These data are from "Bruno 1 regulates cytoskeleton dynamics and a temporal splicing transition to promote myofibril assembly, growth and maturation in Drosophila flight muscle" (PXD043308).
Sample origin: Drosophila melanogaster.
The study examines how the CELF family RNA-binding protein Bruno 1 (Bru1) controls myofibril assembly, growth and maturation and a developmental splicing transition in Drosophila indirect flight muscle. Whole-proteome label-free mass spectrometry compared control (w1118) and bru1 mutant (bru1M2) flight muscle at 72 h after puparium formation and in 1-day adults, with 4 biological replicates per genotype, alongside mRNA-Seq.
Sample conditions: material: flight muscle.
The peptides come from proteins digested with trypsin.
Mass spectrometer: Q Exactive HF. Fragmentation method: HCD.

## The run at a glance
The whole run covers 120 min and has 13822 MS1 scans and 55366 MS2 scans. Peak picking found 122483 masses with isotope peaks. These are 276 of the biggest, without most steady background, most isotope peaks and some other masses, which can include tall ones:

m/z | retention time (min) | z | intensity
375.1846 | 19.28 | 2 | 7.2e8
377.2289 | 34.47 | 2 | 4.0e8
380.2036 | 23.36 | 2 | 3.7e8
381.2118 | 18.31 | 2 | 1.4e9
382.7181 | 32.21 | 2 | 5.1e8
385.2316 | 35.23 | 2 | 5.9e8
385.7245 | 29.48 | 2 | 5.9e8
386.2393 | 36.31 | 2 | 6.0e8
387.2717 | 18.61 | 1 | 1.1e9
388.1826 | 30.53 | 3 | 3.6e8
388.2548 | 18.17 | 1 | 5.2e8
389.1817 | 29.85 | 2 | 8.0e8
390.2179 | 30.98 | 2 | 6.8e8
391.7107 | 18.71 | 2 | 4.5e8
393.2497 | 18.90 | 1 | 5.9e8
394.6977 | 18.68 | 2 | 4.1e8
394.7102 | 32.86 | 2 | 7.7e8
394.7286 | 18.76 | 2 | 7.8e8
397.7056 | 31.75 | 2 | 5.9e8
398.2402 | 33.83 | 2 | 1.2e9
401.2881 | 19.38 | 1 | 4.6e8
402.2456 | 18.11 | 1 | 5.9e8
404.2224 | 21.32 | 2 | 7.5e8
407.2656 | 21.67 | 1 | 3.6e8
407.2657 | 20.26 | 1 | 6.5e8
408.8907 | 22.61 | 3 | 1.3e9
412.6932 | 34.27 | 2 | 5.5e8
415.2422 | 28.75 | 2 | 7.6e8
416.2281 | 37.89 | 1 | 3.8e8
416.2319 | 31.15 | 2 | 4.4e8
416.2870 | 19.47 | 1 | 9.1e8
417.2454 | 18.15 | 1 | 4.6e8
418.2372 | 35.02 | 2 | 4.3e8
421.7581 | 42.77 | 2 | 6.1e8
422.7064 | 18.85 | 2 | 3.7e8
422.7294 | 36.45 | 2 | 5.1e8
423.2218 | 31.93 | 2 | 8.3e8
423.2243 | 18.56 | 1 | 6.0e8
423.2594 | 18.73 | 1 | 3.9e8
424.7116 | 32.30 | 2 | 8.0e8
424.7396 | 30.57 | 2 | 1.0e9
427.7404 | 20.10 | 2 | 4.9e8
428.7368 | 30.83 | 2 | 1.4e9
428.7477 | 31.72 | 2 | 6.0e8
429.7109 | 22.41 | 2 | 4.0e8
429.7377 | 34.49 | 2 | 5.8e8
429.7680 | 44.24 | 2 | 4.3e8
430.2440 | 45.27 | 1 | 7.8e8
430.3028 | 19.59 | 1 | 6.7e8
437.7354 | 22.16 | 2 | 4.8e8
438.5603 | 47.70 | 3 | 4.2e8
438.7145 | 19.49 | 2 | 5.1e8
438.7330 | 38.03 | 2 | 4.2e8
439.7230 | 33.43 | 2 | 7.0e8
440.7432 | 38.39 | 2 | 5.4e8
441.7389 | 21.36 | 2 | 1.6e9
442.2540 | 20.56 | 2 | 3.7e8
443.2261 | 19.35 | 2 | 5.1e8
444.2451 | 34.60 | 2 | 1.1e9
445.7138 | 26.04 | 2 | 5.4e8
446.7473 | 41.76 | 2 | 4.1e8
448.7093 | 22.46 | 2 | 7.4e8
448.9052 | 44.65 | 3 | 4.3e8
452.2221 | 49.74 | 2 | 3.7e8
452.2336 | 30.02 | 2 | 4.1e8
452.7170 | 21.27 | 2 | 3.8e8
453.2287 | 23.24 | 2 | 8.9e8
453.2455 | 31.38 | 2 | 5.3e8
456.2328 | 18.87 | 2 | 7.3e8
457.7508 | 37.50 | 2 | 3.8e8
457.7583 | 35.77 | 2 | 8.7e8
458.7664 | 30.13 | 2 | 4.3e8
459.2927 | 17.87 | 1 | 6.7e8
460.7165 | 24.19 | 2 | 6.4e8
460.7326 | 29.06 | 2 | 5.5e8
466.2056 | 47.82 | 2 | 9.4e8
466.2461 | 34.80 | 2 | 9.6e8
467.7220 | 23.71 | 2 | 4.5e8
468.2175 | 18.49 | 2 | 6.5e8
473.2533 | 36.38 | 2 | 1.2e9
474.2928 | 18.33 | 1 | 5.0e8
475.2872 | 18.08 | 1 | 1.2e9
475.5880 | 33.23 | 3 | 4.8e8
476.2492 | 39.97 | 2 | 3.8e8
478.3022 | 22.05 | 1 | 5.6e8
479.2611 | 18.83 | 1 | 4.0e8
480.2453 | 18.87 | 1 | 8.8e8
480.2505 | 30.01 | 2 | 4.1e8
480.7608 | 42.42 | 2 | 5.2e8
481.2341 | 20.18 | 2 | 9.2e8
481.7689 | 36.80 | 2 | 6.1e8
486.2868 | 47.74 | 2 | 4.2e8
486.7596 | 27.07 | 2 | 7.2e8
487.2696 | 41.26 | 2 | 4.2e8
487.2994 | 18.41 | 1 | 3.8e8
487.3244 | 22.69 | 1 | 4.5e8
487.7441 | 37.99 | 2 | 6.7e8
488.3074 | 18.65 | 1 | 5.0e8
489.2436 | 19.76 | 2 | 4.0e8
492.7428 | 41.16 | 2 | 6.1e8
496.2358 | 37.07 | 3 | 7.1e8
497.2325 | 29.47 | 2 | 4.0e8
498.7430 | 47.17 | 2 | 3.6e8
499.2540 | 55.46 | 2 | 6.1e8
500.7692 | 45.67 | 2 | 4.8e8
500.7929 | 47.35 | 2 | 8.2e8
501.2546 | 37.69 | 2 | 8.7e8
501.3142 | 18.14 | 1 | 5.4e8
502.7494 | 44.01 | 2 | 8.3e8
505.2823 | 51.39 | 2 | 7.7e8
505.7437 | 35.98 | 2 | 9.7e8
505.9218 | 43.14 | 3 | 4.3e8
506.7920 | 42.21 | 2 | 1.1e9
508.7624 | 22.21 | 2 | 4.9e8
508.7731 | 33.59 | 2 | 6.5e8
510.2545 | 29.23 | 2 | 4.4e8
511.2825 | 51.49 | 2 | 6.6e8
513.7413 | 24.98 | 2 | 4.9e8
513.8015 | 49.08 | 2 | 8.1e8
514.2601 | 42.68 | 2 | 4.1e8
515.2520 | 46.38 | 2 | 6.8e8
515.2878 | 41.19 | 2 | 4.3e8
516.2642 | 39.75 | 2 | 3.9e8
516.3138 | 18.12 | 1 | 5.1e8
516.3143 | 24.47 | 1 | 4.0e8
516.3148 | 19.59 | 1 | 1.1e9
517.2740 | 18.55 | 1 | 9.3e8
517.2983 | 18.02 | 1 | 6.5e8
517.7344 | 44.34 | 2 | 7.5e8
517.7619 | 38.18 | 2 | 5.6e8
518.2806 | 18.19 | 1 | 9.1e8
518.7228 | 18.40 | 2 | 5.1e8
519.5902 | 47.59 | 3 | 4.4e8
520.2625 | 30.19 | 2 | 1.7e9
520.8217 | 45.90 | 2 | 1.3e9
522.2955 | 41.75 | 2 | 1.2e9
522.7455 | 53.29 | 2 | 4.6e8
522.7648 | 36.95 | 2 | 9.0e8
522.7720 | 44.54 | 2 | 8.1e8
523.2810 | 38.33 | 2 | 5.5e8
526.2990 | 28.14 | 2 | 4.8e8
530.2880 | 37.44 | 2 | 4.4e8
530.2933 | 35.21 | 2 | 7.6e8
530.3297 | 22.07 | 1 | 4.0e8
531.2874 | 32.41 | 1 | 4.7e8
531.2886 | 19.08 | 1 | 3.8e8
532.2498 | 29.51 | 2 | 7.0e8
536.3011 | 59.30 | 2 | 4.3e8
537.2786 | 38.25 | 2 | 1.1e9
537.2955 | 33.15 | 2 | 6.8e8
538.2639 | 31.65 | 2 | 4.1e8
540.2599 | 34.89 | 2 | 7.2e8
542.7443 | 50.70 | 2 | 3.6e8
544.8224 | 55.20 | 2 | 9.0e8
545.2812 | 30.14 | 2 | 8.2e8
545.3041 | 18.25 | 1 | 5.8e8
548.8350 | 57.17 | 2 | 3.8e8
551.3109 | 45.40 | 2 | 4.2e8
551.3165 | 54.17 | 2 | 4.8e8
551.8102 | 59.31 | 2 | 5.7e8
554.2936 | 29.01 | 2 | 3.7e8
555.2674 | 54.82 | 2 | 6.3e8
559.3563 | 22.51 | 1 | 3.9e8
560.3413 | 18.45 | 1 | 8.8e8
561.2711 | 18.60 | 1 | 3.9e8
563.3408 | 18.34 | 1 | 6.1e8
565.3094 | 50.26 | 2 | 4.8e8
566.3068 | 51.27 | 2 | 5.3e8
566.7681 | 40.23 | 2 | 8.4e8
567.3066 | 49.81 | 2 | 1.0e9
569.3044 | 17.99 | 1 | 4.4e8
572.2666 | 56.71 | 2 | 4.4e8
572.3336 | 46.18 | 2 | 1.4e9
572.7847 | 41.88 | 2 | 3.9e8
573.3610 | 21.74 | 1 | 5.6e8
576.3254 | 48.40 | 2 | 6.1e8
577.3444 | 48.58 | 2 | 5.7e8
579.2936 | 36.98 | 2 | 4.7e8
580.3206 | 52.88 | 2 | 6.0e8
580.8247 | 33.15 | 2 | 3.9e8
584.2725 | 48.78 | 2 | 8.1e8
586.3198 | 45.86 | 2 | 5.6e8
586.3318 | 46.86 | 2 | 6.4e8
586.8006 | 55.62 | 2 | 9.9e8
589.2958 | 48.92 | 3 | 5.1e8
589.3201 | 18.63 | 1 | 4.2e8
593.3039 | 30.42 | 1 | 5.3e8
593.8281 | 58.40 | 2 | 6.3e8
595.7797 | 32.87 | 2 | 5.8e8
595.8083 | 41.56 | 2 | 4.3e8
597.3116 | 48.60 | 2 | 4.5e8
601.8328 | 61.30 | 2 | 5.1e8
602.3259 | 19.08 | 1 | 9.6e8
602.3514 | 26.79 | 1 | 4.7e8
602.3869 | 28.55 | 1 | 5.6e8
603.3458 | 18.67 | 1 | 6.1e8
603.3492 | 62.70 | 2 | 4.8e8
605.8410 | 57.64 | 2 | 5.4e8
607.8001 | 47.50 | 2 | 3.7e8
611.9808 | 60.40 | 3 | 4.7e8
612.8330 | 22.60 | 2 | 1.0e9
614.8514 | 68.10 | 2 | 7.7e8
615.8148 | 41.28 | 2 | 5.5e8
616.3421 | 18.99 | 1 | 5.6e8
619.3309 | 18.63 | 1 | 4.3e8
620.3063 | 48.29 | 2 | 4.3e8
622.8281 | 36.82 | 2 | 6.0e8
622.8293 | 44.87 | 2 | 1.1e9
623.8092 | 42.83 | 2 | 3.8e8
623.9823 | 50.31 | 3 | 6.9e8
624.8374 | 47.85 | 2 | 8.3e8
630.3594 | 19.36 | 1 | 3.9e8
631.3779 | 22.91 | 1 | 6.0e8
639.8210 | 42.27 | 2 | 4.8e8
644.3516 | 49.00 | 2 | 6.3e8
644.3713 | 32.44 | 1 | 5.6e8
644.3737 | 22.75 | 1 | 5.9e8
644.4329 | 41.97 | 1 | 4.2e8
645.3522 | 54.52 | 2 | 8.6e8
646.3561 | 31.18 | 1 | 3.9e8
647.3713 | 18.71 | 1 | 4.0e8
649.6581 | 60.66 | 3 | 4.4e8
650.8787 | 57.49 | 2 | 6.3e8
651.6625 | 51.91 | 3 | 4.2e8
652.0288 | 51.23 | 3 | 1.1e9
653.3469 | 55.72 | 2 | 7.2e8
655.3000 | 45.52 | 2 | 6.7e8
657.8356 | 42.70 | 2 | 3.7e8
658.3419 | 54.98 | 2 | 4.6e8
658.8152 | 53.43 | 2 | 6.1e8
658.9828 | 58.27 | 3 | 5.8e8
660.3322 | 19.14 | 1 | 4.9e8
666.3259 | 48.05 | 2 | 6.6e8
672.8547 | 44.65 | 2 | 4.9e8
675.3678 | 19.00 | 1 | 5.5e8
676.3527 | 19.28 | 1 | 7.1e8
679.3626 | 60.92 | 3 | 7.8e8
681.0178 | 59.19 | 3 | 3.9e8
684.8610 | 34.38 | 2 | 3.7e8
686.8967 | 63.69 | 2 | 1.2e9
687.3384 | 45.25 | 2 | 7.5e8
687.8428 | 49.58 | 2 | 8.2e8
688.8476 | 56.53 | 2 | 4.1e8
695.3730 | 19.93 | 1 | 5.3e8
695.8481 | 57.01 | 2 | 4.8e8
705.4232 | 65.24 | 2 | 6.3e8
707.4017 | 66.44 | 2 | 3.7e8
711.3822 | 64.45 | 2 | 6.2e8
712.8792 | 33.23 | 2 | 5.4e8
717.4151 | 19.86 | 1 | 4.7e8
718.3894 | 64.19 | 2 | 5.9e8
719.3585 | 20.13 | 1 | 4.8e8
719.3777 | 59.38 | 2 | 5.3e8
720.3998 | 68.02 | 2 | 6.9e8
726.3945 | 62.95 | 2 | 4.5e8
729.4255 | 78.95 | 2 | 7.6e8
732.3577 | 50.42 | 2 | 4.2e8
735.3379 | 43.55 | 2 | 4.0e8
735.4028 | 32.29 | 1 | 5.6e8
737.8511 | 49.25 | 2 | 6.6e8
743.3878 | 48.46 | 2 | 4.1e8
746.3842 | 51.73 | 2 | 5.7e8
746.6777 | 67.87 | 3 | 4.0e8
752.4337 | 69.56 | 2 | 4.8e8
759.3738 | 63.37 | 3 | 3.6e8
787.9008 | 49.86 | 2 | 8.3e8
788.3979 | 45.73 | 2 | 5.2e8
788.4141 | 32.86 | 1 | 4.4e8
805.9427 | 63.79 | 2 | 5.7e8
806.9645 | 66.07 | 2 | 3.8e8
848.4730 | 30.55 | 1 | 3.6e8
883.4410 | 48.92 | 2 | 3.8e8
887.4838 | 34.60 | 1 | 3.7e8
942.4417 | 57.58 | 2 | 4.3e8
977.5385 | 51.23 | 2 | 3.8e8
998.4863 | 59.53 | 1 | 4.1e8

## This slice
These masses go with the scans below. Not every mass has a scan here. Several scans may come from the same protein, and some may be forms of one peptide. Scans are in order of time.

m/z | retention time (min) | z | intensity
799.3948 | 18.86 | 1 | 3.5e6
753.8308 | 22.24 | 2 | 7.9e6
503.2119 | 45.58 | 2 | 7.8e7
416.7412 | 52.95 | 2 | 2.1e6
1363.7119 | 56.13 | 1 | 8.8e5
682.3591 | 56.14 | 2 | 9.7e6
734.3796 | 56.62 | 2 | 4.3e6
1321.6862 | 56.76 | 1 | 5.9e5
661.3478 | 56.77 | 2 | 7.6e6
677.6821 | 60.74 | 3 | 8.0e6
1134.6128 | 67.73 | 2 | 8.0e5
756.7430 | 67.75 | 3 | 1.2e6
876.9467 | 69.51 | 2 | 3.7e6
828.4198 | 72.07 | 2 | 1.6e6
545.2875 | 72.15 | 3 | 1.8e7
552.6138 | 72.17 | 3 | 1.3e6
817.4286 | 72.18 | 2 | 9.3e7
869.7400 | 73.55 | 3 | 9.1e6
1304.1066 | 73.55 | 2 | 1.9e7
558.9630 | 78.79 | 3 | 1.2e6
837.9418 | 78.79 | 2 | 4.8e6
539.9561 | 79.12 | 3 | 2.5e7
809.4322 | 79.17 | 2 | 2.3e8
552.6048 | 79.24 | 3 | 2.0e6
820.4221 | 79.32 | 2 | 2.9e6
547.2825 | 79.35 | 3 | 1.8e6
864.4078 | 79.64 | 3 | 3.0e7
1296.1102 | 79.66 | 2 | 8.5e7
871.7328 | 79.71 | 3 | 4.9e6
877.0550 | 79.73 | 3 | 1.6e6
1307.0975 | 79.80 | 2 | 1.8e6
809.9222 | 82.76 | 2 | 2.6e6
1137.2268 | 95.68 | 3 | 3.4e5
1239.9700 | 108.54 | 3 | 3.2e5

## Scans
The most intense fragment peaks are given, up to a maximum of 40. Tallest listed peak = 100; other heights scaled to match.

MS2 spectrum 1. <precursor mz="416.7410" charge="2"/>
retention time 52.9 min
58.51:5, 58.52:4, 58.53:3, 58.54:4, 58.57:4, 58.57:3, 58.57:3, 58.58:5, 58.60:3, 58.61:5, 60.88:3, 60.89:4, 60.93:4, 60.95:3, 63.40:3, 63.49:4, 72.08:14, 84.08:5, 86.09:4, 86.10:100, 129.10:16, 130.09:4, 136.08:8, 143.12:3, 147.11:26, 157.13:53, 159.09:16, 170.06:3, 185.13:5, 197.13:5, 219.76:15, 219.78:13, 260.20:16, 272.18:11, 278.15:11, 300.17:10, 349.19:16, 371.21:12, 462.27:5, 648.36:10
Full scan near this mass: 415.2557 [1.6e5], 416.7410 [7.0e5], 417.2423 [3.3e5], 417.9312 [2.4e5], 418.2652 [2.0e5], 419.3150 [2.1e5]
Top candidate: ALWIAMK
Confidence: near certain
Runners-up: none close
Peak annotations: Imm-K-17 (84.08), Imm-L/I (86.10), y1-18 (129.10), y1-17 (130.09), y1 (147.11), a2 (157.13), Imm-W (159.09), b2 (185.13), int. LW-28 (272.18), y2 (278.15), int. LW (300.17), y3 (349.19), b3 (371.21), y4 (462.27), y5 (648.36)

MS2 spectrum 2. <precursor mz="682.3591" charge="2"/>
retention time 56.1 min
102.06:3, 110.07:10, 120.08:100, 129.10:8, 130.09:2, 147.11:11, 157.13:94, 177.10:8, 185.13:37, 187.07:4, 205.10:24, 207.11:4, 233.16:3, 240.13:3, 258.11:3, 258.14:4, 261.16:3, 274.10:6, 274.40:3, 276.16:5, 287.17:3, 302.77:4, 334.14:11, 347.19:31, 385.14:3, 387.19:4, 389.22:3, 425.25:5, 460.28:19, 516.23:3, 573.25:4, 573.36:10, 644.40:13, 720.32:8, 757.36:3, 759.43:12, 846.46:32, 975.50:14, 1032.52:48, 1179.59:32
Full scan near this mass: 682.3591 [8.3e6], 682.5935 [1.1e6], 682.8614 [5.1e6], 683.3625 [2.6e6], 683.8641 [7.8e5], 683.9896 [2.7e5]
Top candidate: AIFGESDALIAEK
Confidence: near certain
Runners-up: none close
Peak annotations: Imm-E (102.06), Imm-F (120.08), y1-18 (129.10), y1-17 (130.09), y1 (147.11), a2 (157.13), int. FG-28 (177.10), b2 (185.13), int. GE (187.07), int. FG (205.10), int. IF-28 (233.16), y2-18 (258.14), int. IF (261.16), int. GES (274.10), y2 (276.16), int. FGE (334.14), y3 (347.19), int. SDAL (387.19), b4 (389.22), y4 (460.28), y5 (573.36), y6 (644.40), b7 (720.32), y7 (759.43), y8 (846.46), y9 (975.50), y10 (1032.52), y11 (1179.59)

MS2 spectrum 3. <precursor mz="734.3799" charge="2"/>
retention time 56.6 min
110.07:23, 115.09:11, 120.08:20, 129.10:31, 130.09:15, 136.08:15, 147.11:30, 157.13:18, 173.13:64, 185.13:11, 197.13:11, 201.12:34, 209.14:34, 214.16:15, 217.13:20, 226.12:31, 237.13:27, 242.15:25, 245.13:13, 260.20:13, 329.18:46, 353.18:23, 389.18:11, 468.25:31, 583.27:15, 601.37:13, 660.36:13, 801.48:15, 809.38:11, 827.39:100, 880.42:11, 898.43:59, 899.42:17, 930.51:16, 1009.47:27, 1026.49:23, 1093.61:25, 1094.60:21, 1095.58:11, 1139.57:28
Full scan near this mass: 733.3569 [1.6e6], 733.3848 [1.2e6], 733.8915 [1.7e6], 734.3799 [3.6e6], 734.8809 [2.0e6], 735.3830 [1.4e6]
Top candidate: SLQLQAPFDGTYK
Confidence: near certain
Runners-up: none close
Peak annotations: Imm-F (120.08), y1-18 (129.10), y1-17 (130.09), Imm-Y (136.08), y1 (147.11), a2 (173.13), b2 (201.12), int. LQ-28 (214.16), int. PF-28 (217.13), int. LQ (242.15), int. PF (245.13), b3 (329.18), y4 (468.25), y5 (583.27), y7-18 (809.38), y7 (827.39), y8-18 (880.42), y8 (898.43), y9-17 (1009.47), y9 (1026.49), y10 (1139.57)

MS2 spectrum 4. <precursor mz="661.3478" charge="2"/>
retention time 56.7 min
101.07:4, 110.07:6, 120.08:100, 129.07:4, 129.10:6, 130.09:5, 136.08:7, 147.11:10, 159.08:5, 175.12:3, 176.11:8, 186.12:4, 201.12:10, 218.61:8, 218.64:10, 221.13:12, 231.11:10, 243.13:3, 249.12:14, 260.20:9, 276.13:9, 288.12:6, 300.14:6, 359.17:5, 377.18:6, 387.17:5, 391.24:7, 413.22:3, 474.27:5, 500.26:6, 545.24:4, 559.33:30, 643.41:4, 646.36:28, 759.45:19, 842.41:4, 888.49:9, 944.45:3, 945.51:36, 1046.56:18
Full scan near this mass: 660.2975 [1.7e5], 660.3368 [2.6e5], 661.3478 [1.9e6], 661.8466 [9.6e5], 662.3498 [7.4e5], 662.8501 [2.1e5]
Top candidate: GAFTGEISPAMLK
Confidence: near certain
Runners-up: none close
Peak annotations: a2 (101.07), Imm-F (120.08), b2 (129.07), y1-18 (129.10), y1-17 (130.09), y1 (147.11), int. TG (159.08), int. IS (201.12), int. FT-28 (221.13), int. FT-18 (231.11), int. EI (243.13), int. FT (249.12), y2 (260.20), b3 (276.13), int. TGE (288.12), int. PAM (300.14), b4-18 (359.17), b4 (377.18), int. SPAM (387.17), y3 (391.24), int. PAML (413.22), b6-18 (545.24), y5 (559.33), y6 (646.36), y7 (759.45), b9-18 (842.41), y8 (888.49), y9 (945.51), y10 (1046.56)

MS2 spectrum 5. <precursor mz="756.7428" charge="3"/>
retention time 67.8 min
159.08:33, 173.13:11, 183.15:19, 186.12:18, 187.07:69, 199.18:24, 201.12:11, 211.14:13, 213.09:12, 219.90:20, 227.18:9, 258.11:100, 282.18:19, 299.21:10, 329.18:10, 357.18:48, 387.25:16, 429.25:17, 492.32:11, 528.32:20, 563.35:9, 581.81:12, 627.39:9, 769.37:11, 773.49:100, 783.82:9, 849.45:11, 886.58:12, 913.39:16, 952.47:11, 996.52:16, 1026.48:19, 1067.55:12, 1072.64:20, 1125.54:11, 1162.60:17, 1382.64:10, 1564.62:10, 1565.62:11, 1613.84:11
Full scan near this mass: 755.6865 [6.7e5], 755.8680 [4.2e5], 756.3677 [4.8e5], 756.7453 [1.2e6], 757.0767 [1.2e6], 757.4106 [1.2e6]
Top candidate: DAAVIGKPDEEAGELPLAFVVK
Confidence: near certain
Runners-up: none close
Peak annotations: a2 (159.08), y3^2 (173.13), int. LP-28 (183.15), int. GK (186.12), b2 (187.07), int. LP (211.14), int. PD (213.09), b3 (258.11), y5^2 (282.18), int. IGK (299.21), a4 (329.18), b4 (357.18), y7^2 (387.25), int. PLAF (429.25), y4 (492.32), y10-17^2 (528.32), y5 (563.35), int. PLAFVV (627.39), y7 (773.49), b9-18 (849.45), y8 (886.58), b10 (996.52), y10 (1072.64), b11 (1125.54), b14 (1382.64), y15 (1613.84)

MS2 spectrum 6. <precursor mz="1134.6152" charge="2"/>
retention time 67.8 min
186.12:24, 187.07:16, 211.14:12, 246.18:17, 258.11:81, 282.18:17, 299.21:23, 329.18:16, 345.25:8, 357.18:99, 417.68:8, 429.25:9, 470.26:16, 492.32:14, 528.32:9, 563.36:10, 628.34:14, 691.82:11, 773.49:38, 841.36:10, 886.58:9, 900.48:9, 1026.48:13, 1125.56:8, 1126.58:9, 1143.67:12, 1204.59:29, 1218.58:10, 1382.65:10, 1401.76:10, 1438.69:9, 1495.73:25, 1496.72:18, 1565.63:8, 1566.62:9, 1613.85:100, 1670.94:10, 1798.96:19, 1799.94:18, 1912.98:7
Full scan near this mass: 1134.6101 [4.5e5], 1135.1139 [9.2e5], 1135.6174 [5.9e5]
Same neutral mass as scan 5, at another charge and at about the same time. The peaks in common include scan 5's b3, b4, b14, y4, y5, y7, y8 and y15.
Top candidate: DAAVIGKPDEEAGELPLAFVVK
Confidence: near certain
Runners-up: none close
Peak annotations: int. GK (186.12), b2 (187.07), int. LP (211.14), y2 (246.18), b3 (258.11), int. PLA (282.18), int. IGK (299.21), a4 (329.18), y3 (345.25), b4 (357.18), int. PLAF (429.25), b5 (470.26), y4 (492.32), int. PLAFV (528.32), y5 (563.36), y12-17^2 (628.34), b14^2 (691.82), y7 (773.49), y8 (886.58), y11 (1143.67), b14 (1382.65), y13 (1401.76), b15 (1495.73), y15 (1613.85), y17 (1798.96)

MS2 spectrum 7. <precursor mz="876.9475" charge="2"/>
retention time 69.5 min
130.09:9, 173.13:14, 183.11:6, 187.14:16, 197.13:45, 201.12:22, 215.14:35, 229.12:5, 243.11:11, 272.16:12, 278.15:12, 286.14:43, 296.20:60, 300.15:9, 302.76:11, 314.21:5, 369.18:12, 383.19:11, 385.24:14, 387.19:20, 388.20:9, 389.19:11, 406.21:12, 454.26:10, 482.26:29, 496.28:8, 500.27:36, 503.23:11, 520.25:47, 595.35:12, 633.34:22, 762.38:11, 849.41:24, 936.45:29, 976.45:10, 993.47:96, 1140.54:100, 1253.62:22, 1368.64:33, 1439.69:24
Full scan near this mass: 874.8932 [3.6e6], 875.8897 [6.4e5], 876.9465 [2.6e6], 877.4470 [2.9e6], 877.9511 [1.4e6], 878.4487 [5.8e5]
Top candidate: LTVADIFGSSEINQMK
Confidence: near certain
Runners-up: none close
Peak annotations: y1-17 (130.09), int. TV-28 (173.13), int. TV-18 (183.11), a2 (187.14), b2-18 (197.13), int. TV (201.12), b2 (215.14), int. DI (229.12), int. NQ (243.11), int. TVA (272.16), y2 (278.15), int. VAD (286.14), b3-18 (296.20), int. ADI (300.15), b3 (314.21), b4 (385.24), int. TVAD (387.19), y3-18 (388.20), y3-17 (389.19), y3 (406.21), b5-18 (482.26), b5 (500.27), y4-17 (503.23), y4 (520.25), b6-18 (595.35), y5 (633.34), y6 (762.38), y7 (849.41), y8 (936.45), y9-17 (976.45), y9 (993.47), y10 (1140.54), y11 (1253.62), y12 (1368.64), y13 (1439.69)

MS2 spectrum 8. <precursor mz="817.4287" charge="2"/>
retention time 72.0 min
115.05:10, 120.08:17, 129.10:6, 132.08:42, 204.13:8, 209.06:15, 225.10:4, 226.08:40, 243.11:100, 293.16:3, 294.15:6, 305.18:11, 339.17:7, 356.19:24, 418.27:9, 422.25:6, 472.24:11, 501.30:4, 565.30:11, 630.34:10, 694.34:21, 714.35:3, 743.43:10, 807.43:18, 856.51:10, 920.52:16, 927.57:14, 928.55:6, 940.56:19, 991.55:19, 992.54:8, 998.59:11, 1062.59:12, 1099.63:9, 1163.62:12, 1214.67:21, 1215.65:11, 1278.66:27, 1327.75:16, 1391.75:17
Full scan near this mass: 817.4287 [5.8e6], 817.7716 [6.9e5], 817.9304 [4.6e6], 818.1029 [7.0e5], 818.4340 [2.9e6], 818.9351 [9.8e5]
Top candidate: NQIDTAALIEM[+15.9949]LTGK
Confidence: near certain
Runners-up: none close
Peak annotations: y1-18 (129.10), y2 (204.13), b2-18 (225.10), b2-17 (226.08), b2 (243.11), y3 (305.18), b3-17 (339.17), b3 (356.19), y4 (418.27), y5-64 (501.30), y5 (565.30), y6-64 (630.34), y6 (694.34), b7 (714.35), y7-64 (743.43), y7 (807.43), y8-64 (856.51), y8 (920.52), y9 (991.55), y10-64 (998.59), y10 (1062.59), y11-64 (1099.63), y11 (1163.62), y12-64 (1214.67), y12 (1278.66), y13-64 (1327.75), y13 (1391.75)

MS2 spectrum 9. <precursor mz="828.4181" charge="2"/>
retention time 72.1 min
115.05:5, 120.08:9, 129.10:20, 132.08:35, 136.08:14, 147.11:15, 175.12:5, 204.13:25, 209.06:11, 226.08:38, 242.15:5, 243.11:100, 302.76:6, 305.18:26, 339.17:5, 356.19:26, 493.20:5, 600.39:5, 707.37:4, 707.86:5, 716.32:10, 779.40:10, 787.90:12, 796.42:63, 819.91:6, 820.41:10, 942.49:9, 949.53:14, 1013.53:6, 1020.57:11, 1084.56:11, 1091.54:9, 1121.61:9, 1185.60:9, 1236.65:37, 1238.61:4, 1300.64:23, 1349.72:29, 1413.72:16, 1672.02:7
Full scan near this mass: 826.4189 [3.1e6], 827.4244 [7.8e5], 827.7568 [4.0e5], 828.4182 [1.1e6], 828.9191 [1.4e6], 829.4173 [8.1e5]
Relative to scan 8, the neutral mass is about 21.98 Da heavier. Recurring here: scan 8's b2, b3, y2 and y3. Moved by the same mass: scan 8's y6 to 716.32, y8 to 942.49, y9 to 1013.53, y10 to 1084.56, y11 to 1185.60.
Top candidate: NQIDTAALIEM[+15.9949]LTGK with a sodium ion in place of a proton (+21.982 Da) (unlocalised)
Confidence: very likely
Runners-up: none close
Peak annotations: y1-18 (129.10), y1 (147.11), y2 (204.13), b2-17 (226.08), int. QI (242.15), b2 (243.11), y3 (305.18), b3-17 (339.17), b3 (356.19), y13^2 (707.37), y6 (716.32), prec-64^2 (796.42), prec-17^2 (819.91), prec-17^2 13C (820.41), y8 (942.49), y9-64 (949.53), y9 (1013.53), y10-64 (1020.57), y10 (1084.56), b10 (1091.54), y11-64 (1121.61), y11 (1185.60), y12-64 (1236.65), y12 (1300.64), y13-64 (1349.72), y13 (1413.72)

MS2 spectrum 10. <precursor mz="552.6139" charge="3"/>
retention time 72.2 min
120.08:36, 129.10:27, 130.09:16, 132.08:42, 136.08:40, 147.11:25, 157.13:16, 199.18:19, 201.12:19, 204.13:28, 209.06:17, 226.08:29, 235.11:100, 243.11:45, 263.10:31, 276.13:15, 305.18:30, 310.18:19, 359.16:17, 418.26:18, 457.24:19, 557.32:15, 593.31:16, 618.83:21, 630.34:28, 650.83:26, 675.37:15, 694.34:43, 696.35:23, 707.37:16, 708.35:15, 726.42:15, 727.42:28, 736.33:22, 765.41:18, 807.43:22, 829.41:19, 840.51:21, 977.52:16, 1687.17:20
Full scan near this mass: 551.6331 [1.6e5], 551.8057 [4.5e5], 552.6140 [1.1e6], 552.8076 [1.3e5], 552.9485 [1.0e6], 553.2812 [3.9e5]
Same neutral mass and time as scan 9, whose b2, y2, y3 and y13^2 are here too. So it is probably the same peptide, although on its own this scan gives no match.
Top candidate: not identified

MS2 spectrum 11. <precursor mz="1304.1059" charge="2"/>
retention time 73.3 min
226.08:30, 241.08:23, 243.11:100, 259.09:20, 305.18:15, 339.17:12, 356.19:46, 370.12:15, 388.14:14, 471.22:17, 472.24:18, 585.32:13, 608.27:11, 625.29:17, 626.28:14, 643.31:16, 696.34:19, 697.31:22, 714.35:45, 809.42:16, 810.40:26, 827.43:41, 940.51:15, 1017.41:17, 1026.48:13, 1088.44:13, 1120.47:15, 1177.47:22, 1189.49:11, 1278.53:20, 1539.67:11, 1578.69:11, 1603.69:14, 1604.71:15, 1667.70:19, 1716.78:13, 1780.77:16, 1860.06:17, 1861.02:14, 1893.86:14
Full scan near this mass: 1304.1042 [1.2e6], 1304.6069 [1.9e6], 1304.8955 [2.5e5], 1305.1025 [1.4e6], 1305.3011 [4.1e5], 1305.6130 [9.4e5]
Relative to scan 8, this peptide measures about 973.35 Da heavier. Recurring here: that scan's b2, b3 and b7. Moved by the same mass: scan 8's y2 to 1177.47 (y11 here), y3 to 1278.53 (y12 here), y6 to 1667.70 (y15 here), y7 to 1780.77 (y16 here), y8 to 1893.86 (y17 here).
Top candidate: NQIDTAALIEM[+15.9949]LTGKGEEEEEEAA
Confidence: very likely
Runners-up: none close
Peak annotations: b2-17 (226.08), int. EE-18 (241.08), b2 (243.11), int. EE (259.09), b3-17 (339.17), b3 (356.19), int. EEE-18 (370.12), int. EEE (388.14), b4 (471.22), b6-18 (625.29), b6-17 (626.28), b6 (643.31), b7-18 (696.34), b7-17 (697.31), b7 (714.35), b8-18 (809.42), b8-17 (810.40), b8 (827.43), b9 (940.51), y10 (1120.47), y11 (1177.47), y12 (1278.53), y15-64 (1603.69), y15-64 13C (1604.71), y15 (1667.70), y16-64 (1716.78), y16 (1780.77), y17 (1893.86)

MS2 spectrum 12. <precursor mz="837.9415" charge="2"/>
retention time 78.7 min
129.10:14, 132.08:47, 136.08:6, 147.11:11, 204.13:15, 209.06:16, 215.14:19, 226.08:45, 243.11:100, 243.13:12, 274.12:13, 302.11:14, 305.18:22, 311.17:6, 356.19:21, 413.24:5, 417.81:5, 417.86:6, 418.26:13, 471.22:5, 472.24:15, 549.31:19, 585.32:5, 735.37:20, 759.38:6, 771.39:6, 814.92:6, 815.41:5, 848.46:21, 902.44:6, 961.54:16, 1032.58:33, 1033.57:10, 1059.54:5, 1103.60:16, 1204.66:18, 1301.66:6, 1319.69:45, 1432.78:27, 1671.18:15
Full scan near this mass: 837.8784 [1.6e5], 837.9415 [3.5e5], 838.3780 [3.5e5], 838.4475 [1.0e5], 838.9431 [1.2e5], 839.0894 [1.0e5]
Compared with scan 8, the neutral mass is about 41.03 Da heavier. The peaks in common include scan 8's b2, b3, y2, y3 and y4. Moved by the same mass: that scan's y6 to 735.37, y7 to 848.46, y8 to 961.54, y9 to 1032.58, y10 to 1103.60.
Top candidate: NQIDTAALIE[+57.0215]MLTGK
Confidence: very likely
Runners-up: none close
Peak annotations: y1-18 (129.10), y1 (147.11), y2 (204.13), int. LT (215.14), b2-17 (226.08), b2 (243.11), y3 (305.18), b3 (356.19), int. LIE[+57.0215] (413.24), y4 (418.26), b4 (471.22), y5 (549.31), y6 (735.37), y7 (848.46), y8 (961.54), y9 (1032.58), y10 (1103.60), y11 (1204.66), y12 (1319.69), y13 (1432.78)

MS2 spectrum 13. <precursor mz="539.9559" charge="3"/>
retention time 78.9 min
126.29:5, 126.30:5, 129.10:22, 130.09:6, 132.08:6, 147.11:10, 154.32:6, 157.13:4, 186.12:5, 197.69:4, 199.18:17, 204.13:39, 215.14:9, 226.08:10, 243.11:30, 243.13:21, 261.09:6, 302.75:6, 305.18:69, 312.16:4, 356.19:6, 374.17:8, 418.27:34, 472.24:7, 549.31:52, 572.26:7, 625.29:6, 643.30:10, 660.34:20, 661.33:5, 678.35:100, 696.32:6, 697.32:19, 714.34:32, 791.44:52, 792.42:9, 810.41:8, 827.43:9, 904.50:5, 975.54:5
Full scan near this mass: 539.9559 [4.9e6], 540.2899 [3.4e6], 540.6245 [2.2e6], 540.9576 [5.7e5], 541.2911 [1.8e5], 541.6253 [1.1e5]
Relative to scan 12, this peptide measures about 57.02 Da lighter. Recurring here: scan 12's b2, b3, y1, y2, y3, y4 and y5. Shifted by that mass: that scan's y6 to 678.35, y7 to 791.44, y8 to 904.50, y9 to 975.54.
Top candidate: NQIDTAALIEMLTGK
Confidence: near certain
Runners-up: none close
Peak annotations: y1-18 (129.10), y1-17 (130.09), y1 (147.11), y2-18 (186.12), y2 (204.13), int. LT (215.14), b2-17 (226.08), b2 (243.11), int. IE (243.13), int. EM (261.09), y3 (305.18), b3 (356.19), int. IEM (374.17), y4 (418.27), y5 (549.31), b5 (572.26), b6-18 (625.29), b6 (643.30), y6-18 (660.34), y6-17 (661.33), y6 (678.35), b7-18 (696.32), b7-17 (697.32), b7 (714.34), y7 (791.44), b8-17 (810.41), b8 (827.43), y8 (904.50), y9 (975.54)

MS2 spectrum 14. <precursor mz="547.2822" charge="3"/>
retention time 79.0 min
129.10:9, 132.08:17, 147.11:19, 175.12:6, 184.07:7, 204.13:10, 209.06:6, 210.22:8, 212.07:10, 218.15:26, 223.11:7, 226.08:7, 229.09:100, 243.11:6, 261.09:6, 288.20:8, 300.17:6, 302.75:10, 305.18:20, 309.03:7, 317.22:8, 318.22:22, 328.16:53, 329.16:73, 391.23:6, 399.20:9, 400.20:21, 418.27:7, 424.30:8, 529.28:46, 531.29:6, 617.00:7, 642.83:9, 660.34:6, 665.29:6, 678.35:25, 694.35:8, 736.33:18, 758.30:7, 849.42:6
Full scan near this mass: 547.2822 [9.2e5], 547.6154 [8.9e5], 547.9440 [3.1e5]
Compared with scan 9, the neutral mass is about 16.00 Da lighter. Recurring here: scan 9's b2, y1, y2 and y3.
Top candidate: NQIDTAALIEMLTGK with a sodium ion in place of a proton (+21.982 Da) (unlocalised)
Confidence: very likely
Runners-up: none close
Peak annotations: y1-18 (129.10), y1 (147.11), y2 (204.13), b2-17 (226.08), b2 (243.11), y3 (305.18), y4 (418.27), y5-18 (531.29), y12^2 (642.83), y6-18 (660.34), b6 (665.29), y6 (678.35), b7 (736.33), b8 (849.42)

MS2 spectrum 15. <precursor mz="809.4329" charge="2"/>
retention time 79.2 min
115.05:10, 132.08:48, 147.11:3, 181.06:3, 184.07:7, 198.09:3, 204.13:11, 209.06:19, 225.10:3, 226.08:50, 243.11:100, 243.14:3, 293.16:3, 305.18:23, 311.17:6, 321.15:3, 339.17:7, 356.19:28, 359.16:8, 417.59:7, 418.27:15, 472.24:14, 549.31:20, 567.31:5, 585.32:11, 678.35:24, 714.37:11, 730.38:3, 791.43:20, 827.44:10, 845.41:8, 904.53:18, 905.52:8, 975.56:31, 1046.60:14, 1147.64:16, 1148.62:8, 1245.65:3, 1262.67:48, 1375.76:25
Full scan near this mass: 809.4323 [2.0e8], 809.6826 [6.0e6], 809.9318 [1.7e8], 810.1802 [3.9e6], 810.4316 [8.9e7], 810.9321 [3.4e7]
Same neutral mass as scan 13, at another charge and at about the same time. The peaks in common include that scan's y1, y2, y3, y4, y5, y6, y7 and y9.
Top candidate: NQIDTAALIEMLTGK
Confidence: near certain
Runners-up: none close
Peak annotations: y1 (147.11), y2 (204.13), b2-18 (225.10), b2-17 (226.08), b2 (243.11), y3 (305.18), b3-17 (339.17), b3 (356.19), int. DTAA (359.16), y4 (418.27), y5 (549.31), y6 (678.35), y7 (791.43), b8 (827.44), y8 (904.53), y9 (975.56), y10 (1046.60), y11 (1147.64), y12-17 (1245.65), y12 (1262.67), y13 (1375.76)

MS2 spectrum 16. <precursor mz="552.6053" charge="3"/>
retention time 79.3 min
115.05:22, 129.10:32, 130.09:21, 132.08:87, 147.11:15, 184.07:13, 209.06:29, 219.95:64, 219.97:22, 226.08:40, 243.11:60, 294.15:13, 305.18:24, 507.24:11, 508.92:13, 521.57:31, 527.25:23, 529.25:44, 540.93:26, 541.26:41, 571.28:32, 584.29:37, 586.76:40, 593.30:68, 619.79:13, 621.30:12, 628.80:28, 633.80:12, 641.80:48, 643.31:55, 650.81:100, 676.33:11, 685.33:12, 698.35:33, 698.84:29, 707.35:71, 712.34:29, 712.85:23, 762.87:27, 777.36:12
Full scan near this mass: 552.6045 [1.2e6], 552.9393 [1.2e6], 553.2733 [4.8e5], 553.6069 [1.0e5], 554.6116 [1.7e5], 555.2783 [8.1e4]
Top candidate: NQIDTAALIEMLTGK with a calcium ion in place of two protons (+37.947 Da) (unlocalised)
Confidence: toss-up
Runners-up: none close
Peak annotations: y1-18 (129.10), y1-17 (130.09), y1 (147.11), b2-17 (226.08), b2 (243.11), y3 (305.18), y11-18^2 (584.29), y11^2 (593.30), y12-18^2 (641.80), b6 (643.31), y12^2 (650.81), y13-18^2 (698.35), y13-17^2 (698.84), y13^2 (707.35), y14-17^2 (762.87)

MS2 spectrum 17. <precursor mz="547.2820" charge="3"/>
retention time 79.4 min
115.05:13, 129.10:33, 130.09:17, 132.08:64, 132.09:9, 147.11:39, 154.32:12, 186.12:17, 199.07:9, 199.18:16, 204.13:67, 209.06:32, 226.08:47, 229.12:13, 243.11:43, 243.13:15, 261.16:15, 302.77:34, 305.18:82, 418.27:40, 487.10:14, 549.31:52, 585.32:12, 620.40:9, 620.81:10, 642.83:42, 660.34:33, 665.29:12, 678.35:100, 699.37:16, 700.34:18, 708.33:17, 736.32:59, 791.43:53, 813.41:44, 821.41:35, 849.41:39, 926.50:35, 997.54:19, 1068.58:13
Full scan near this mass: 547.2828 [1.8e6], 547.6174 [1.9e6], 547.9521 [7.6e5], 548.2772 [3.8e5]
Top candidate: none found

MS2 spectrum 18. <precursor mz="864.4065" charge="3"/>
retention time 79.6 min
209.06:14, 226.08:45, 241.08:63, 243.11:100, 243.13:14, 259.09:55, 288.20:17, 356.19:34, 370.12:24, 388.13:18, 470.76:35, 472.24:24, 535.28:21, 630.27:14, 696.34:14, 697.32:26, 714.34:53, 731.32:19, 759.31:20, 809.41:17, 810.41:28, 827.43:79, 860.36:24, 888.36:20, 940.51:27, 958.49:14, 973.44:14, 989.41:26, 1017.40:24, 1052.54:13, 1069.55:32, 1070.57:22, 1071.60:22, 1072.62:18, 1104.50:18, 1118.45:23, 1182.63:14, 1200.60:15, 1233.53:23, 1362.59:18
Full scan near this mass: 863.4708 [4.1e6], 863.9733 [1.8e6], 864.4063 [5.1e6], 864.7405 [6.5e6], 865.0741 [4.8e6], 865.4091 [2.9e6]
Against scan 11, the neutral mass is about 16.00 Da lighter. The peaks in common include scan 11's b2, b3, b7, b8 and b9.
Top candidate: NQIDTAALIEMLTGKGEEEEEEAA
Confidence: very likely
Runners-up: none close
Peak annotations: b2-17 (226.08), int. EE-18 (241.08), b2 (243.11), int. IE (243.13), int. EE (259.09), b3 (356.19), int. EEE-18 (370.12), int. EEE (388.13), b7-18 (696.34), b7-17 (697.32), b7 (714.34), b8-18 (809.41), b8-17 (810.41), b8 (827.43), b9 (940.51), b10-17 (1052.54), b10 (1069.55), b11 (1200.60)

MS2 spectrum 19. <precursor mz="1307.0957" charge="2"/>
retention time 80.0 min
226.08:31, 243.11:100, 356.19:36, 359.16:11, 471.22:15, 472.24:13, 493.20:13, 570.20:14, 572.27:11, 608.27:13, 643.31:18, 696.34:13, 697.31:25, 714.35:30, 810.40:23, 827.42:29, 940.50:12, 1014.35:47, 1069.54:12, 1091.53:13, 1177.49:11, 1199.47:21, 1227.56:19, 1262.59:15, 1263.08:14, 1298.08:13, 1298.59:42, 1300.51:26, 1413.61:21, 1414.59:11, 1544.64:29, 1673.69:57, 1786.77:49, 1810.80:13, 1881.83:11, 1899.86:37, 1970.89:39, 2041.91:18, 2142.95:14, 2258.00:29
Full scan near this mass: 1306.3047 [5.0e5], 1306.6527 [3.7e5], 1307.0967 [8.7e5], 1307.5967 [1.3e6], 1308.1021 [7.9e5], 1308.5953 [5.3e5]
Relative to scan 18, the neutral mass is about 21.98 Da heavier. The peaks in common include scan 18's b2, b3, b7, b8, b9 and b10.
Top candidate: NQIDTAALIEMLTGKGEEEEEEAA with a sodium ion in place of a proton (+21.982 Da) (unlocalised)
Confidence: very likely
Runners-up: none close
Peak annotations: b2-17 (226.08), b2 (243.11), b3 (356.19), int. DTAA (359.16), b4 (471.22), y5 (570.20), b5 (572.27), b6 (643.31), b7-18 (696.34), b7-17 (697.31), b7 (714.35), b8-17 (810.40), b8 (827.42), b9 (940.50), y9 (1014.35), b10 (1069.54), y11 (1199.47), b23^2 (1262.59), prec-18^2 (1298.08), prec-17^2 (1298.59), y12 (1300.51), y13 (1413.61), y14 (1544.64), y15 (1673.69), y16 (1786.77), y17-18 (1881.83), y17 (1899.86), y18 (1970.89), y19 (2041.91), y20 (2142.95), y21 (2258.00)

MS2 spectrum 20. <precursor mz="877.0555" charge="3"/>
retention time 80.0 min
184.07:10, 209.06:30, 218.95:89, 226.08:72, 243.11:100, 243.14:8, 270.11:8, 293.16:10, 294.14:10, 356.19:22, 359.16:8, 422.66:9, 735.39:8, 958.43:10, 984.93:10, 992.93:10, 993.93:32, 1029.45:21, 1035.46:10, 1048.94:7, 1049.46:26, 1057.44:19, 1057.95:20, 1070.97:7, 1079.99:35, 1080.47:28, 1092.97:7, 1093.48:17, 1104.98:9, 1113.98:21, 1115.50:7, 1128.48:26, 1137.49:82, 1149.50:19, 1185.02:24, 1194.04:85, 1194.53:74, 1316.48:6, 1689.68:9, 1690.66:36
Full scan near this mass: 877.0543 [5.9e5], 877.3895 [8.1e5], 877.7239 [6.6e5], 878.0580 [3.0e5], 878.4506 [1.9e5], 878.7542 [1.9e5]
Top candidate: NQIDTAALIEMLTGKGEEEEEEAA and a calcium ion in place of two protons (+37.947 Da), position not fixed by the fragments
Confidence: toss-up
Runners-up: none close
Peak annotations: b2-17 (226.08), b2 (243.11), int. IE (243.14), b3 (356.19), int. DTAA (359.16), y17^2 (958.43), y18-18^2 (984.93), y18^2 (993.93), y19^2 (1029.45), y20-18^2 (1070.97), y20^2 (1079.99), y21-18^2 (1128.48), y21^2 (1137.49), y22-18^2 (1185.02), y22^2 (1194.04), y12 (1316.48), y15 (1689.68)

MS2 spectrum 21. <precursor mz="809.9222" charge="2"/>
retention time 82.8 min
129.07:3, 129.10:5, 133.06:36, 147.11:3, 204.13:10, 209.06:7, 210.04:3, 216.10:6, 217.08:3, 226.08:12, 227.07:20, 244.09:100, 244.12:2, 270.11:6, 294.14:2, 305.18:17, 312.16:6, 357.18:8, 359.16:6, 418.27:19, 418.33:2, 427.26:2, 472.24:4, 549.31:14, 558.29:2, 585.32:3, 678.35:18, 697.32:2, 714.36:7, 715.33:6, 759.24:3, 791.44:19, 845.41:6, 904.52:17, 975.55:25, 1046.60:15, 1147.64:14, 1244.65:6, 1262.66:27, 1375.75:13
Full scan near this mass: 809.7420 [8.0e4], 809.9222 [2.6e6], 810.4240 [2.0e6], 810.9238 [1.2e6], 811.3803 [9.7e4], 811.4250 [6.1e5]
Relative to scan 15, this peptide measures about 0.98 Da heavier. The peaks in common include that scan's y6, y7, y8, y9, y10, y11, y12 and y13. Shifted by that mass: scan 15's b2 to 244.09, b3 to 357.18.
Top candidate: N[+0.9840]QIDTAALIEMLTGK
Confidence: very likely
Runners-up: NQ[+0.9840]IDTAALIEMLTGK (long shot)
Positional isomers that this scan does not fully resolve.
Peak annotations, assuming the first: y1-18 (129.10), y1 (147.11), y2 (204.13), a2 (216.10), int. DT (217.08), b2-18 (226.08), b2-17 (227.07), b2 (244.09), y3 (305.18), b3 (357.18), int. DTAA (359.16), y4 (418.27), int. ALIE (427.26), y5 (549.31), y6 (678.35), b7-18 (697.32), b7 (715.33), y7 (791.44), y8 (904.52), y9 (975.55), y10 (1046.60), y11 (1147.64), y12-18 (1244.65), y12 (1262.66), y13 (1375.75)

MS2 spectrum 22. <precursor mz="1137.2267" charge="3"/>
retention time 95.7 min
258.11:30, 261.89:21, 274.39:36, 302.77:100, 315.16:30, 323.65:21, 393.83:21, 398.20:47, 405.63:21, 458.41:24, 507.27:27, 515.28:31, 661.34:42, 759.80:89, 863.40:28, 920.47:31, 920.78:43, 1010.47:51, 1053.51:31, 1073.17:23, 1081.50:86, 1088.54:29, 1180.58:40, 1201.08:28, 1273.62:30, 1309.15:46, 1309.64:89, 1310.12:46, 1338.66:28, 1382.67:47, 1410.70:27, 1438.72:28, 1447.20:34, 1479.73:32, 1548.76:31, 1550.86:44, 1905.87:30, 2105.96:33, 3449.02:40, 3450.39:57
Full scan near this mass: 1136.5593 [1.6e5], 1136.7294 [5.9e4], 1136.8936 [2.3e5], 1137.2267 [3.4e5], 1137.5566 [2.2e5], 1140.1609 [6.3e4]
Top candidate: TVSQVEFAEQLAALLEDHM[+15.9949]VVAFEENGLSSK isolated at M+2
Confidence: very likely
Runners-up: none close
Peak annotations: int. VSQ (315.16), b4-18 (398.20), b5 (515.28), y8 (863.40), y9 (1010.47), y10 (1081.50), y20^2 (1088.54), y11 (1180.58), y23^2 (1273.62), y24^2 (1309.15), y24^2 13C (1309.64), y25^2 (1382.67), y26^2 (1447.20)

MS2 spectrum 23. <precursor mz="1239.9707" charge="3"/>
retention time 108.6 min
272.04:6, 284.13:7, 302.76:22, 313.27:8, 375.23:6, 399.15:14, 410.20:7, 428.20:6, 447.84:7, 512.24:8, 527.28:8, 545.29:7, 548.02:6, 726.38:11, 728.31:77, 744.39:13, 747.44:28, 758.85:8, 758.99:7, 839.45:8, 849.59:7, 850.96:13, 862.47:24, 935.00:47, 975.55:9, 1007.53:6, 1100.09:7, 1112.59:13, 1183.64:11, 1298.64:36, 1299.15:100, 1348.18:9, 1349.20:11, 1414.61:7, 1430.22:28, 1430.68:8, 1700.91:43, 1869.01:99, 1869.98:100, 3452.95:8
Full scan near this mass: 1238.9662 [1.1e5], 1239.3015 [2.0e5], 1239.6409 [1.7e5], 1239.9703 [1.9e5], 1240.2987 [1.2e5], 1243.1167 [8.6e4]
Top candidate: no peptide assigned

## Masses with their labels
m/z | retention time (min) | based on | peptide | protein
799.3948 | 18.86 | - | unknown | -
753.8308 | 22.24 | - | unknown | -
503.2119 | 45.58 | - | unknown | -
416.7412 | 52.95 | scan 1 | ALWIAMK | GstT1
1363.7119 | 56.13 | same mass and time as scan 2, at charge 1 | AIFGESDALIAEK | Tpi
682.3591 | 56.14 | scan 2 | AIFGESDALIAEK | Tpi
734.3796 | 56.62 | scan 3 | SLQLQAPFDGTYK | VhaAC45
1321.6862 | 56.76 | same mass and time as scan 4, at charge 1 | GAFTGEISPAMLK | Tpi
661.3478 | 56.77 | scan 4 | GAFTGEISPAMLK | Tpi
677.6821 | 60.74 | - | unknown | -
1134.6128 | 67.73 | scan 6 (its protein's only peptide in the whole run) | DAAVIGKPDEEAGELPLAFVVK | Luciferin 4-monooxygenase (Q9VCC6) (rests on one peptide)
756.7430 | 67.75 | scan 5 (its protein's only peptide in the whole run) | DAAVIGKPDEEAGELPLAFVVK | Luciferin 4-monooxygenase (Q9VCC6) (rests on one peptide)
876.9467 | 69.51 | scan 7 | LTVADIFGSSEINQMK | GstT1
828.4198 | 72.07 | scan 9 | NQIDTAALIEM[+15.9949]LTGK, carrying a sodium ion in place of a proton (+21.982 Da) at an undetermined site | Mlc2
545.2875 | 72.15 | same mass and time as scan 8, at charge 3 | NQIDTAALIEM[+15.9949]LTGK | Mlc2
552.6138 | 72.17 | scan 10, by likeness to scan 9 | NQIDTAALIEM[+15.9949]LTGK, carrying a sodium ion in place of a proton (+21.982 Da) at an undetermined site | Mlc2
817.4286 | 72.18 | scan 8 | NQIDTAALIEM[+15.9949]LTGK | Mlc2
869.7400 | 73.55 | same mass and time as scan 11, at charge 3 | NQIDTAALIEM[+15.9949]LTGKGEEEEEEAA | Mlc2
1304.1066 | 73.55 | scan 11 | NQIDTAALIEM[+15.9949]LTGKGEEEEEEAA | Mlc2
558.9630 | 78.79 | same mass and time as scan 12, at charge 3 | NQIDTAALIE[+57.0215]MLTGK | Mlc2
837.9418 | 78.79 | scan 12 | NQIDTAALIE[+57.0215]MLTGK | Mlc2
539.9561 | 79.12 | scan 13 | NQIDTAALIEMLTGK | Mlc2
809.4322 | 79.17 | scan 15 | NQIDTAALIEMLTGK | Mlc2
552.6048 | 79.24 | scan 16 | NQIDTAALIEMLTGK and a calcium ion in place of two protons (+37.947 Da), position not fixed by the fragments (only a guess) | Mlc2, if the peptide is right
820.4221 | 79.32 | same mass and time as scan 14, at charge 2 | NQIDTAALIEMLTGK with a sodium ion in place of a proton (+21.982 Da); the site is not settled | Mlc2
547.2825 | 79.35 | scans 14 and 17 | NQIDTAALIEMLTGK with a sodium ion in place of a proton (+21.982 Da); the site is not settled | Mlc2
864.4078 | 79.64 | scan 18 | NQIDTAALIEMLTGKGEEEEEEAA | Mlc2
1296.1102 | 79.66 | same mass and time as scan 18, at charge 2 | NQIDTAALIEMLTGKGEEEEEEAA | Mlc2
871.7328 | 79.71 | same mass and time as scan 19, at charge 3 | NQIDTAALIEMLTGKGEEEEEEAA + a sodium ion in place of a proton (+21.982 Da) (site open) | Mlc2
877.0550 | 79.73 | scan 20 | NQIDTAALIEMLTGKGEEEEEEAA and a calcium ion in place of two protons (+37.947 Da), position not fixed by the fragments (only a guess) | Mlc2, if the peptide is right
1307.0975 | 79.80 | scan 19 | NQIDTAALIEMLTGKGEEEEEEAA, carrying a sodium ion in place of a proton (+21.982 Da) at an undetermined site | Mlc2
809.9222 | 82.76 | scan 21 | N[+0.9840]QIDTAALIEMLTGK (site uncertain) | Mlc2
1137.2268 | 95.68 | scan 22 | TVSQVEFAEQLAALLEDHM[+15.9949]VVAFEENGLSSK isolated at M+2 | VhaAC45
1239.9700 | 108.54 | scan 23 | unknown | -

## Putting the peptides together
- Scans 1 and 7: 2 peptides of Glutathione S transferase T1 (GstT1, Q7K0B6). These scans cover residues 18-24 and 165-180 of its 228 residues.
- Scans 2 and 4: 2 peptides of Triosephosphate isomerase (Tpi, P29613). These scans cover residues 71-83 and 99-111 of its 247 residues.
- Scans 3 and 22: 2 peptides of V-type proton ATPase subunit S1 (VhaAC45, Q7JR49). These scans cover residues 37-67 and 303-315 of its 379 residues.
- Scans 8, 9, 11, 12, 13, 14, 15, 18, 19 and 21: 2 peptides of Myosin regulatory light chain 2 (Mlc2, P18432). These scans cover residues 199-222 of its 222 residues. Scans 16 and 20 may belong here too.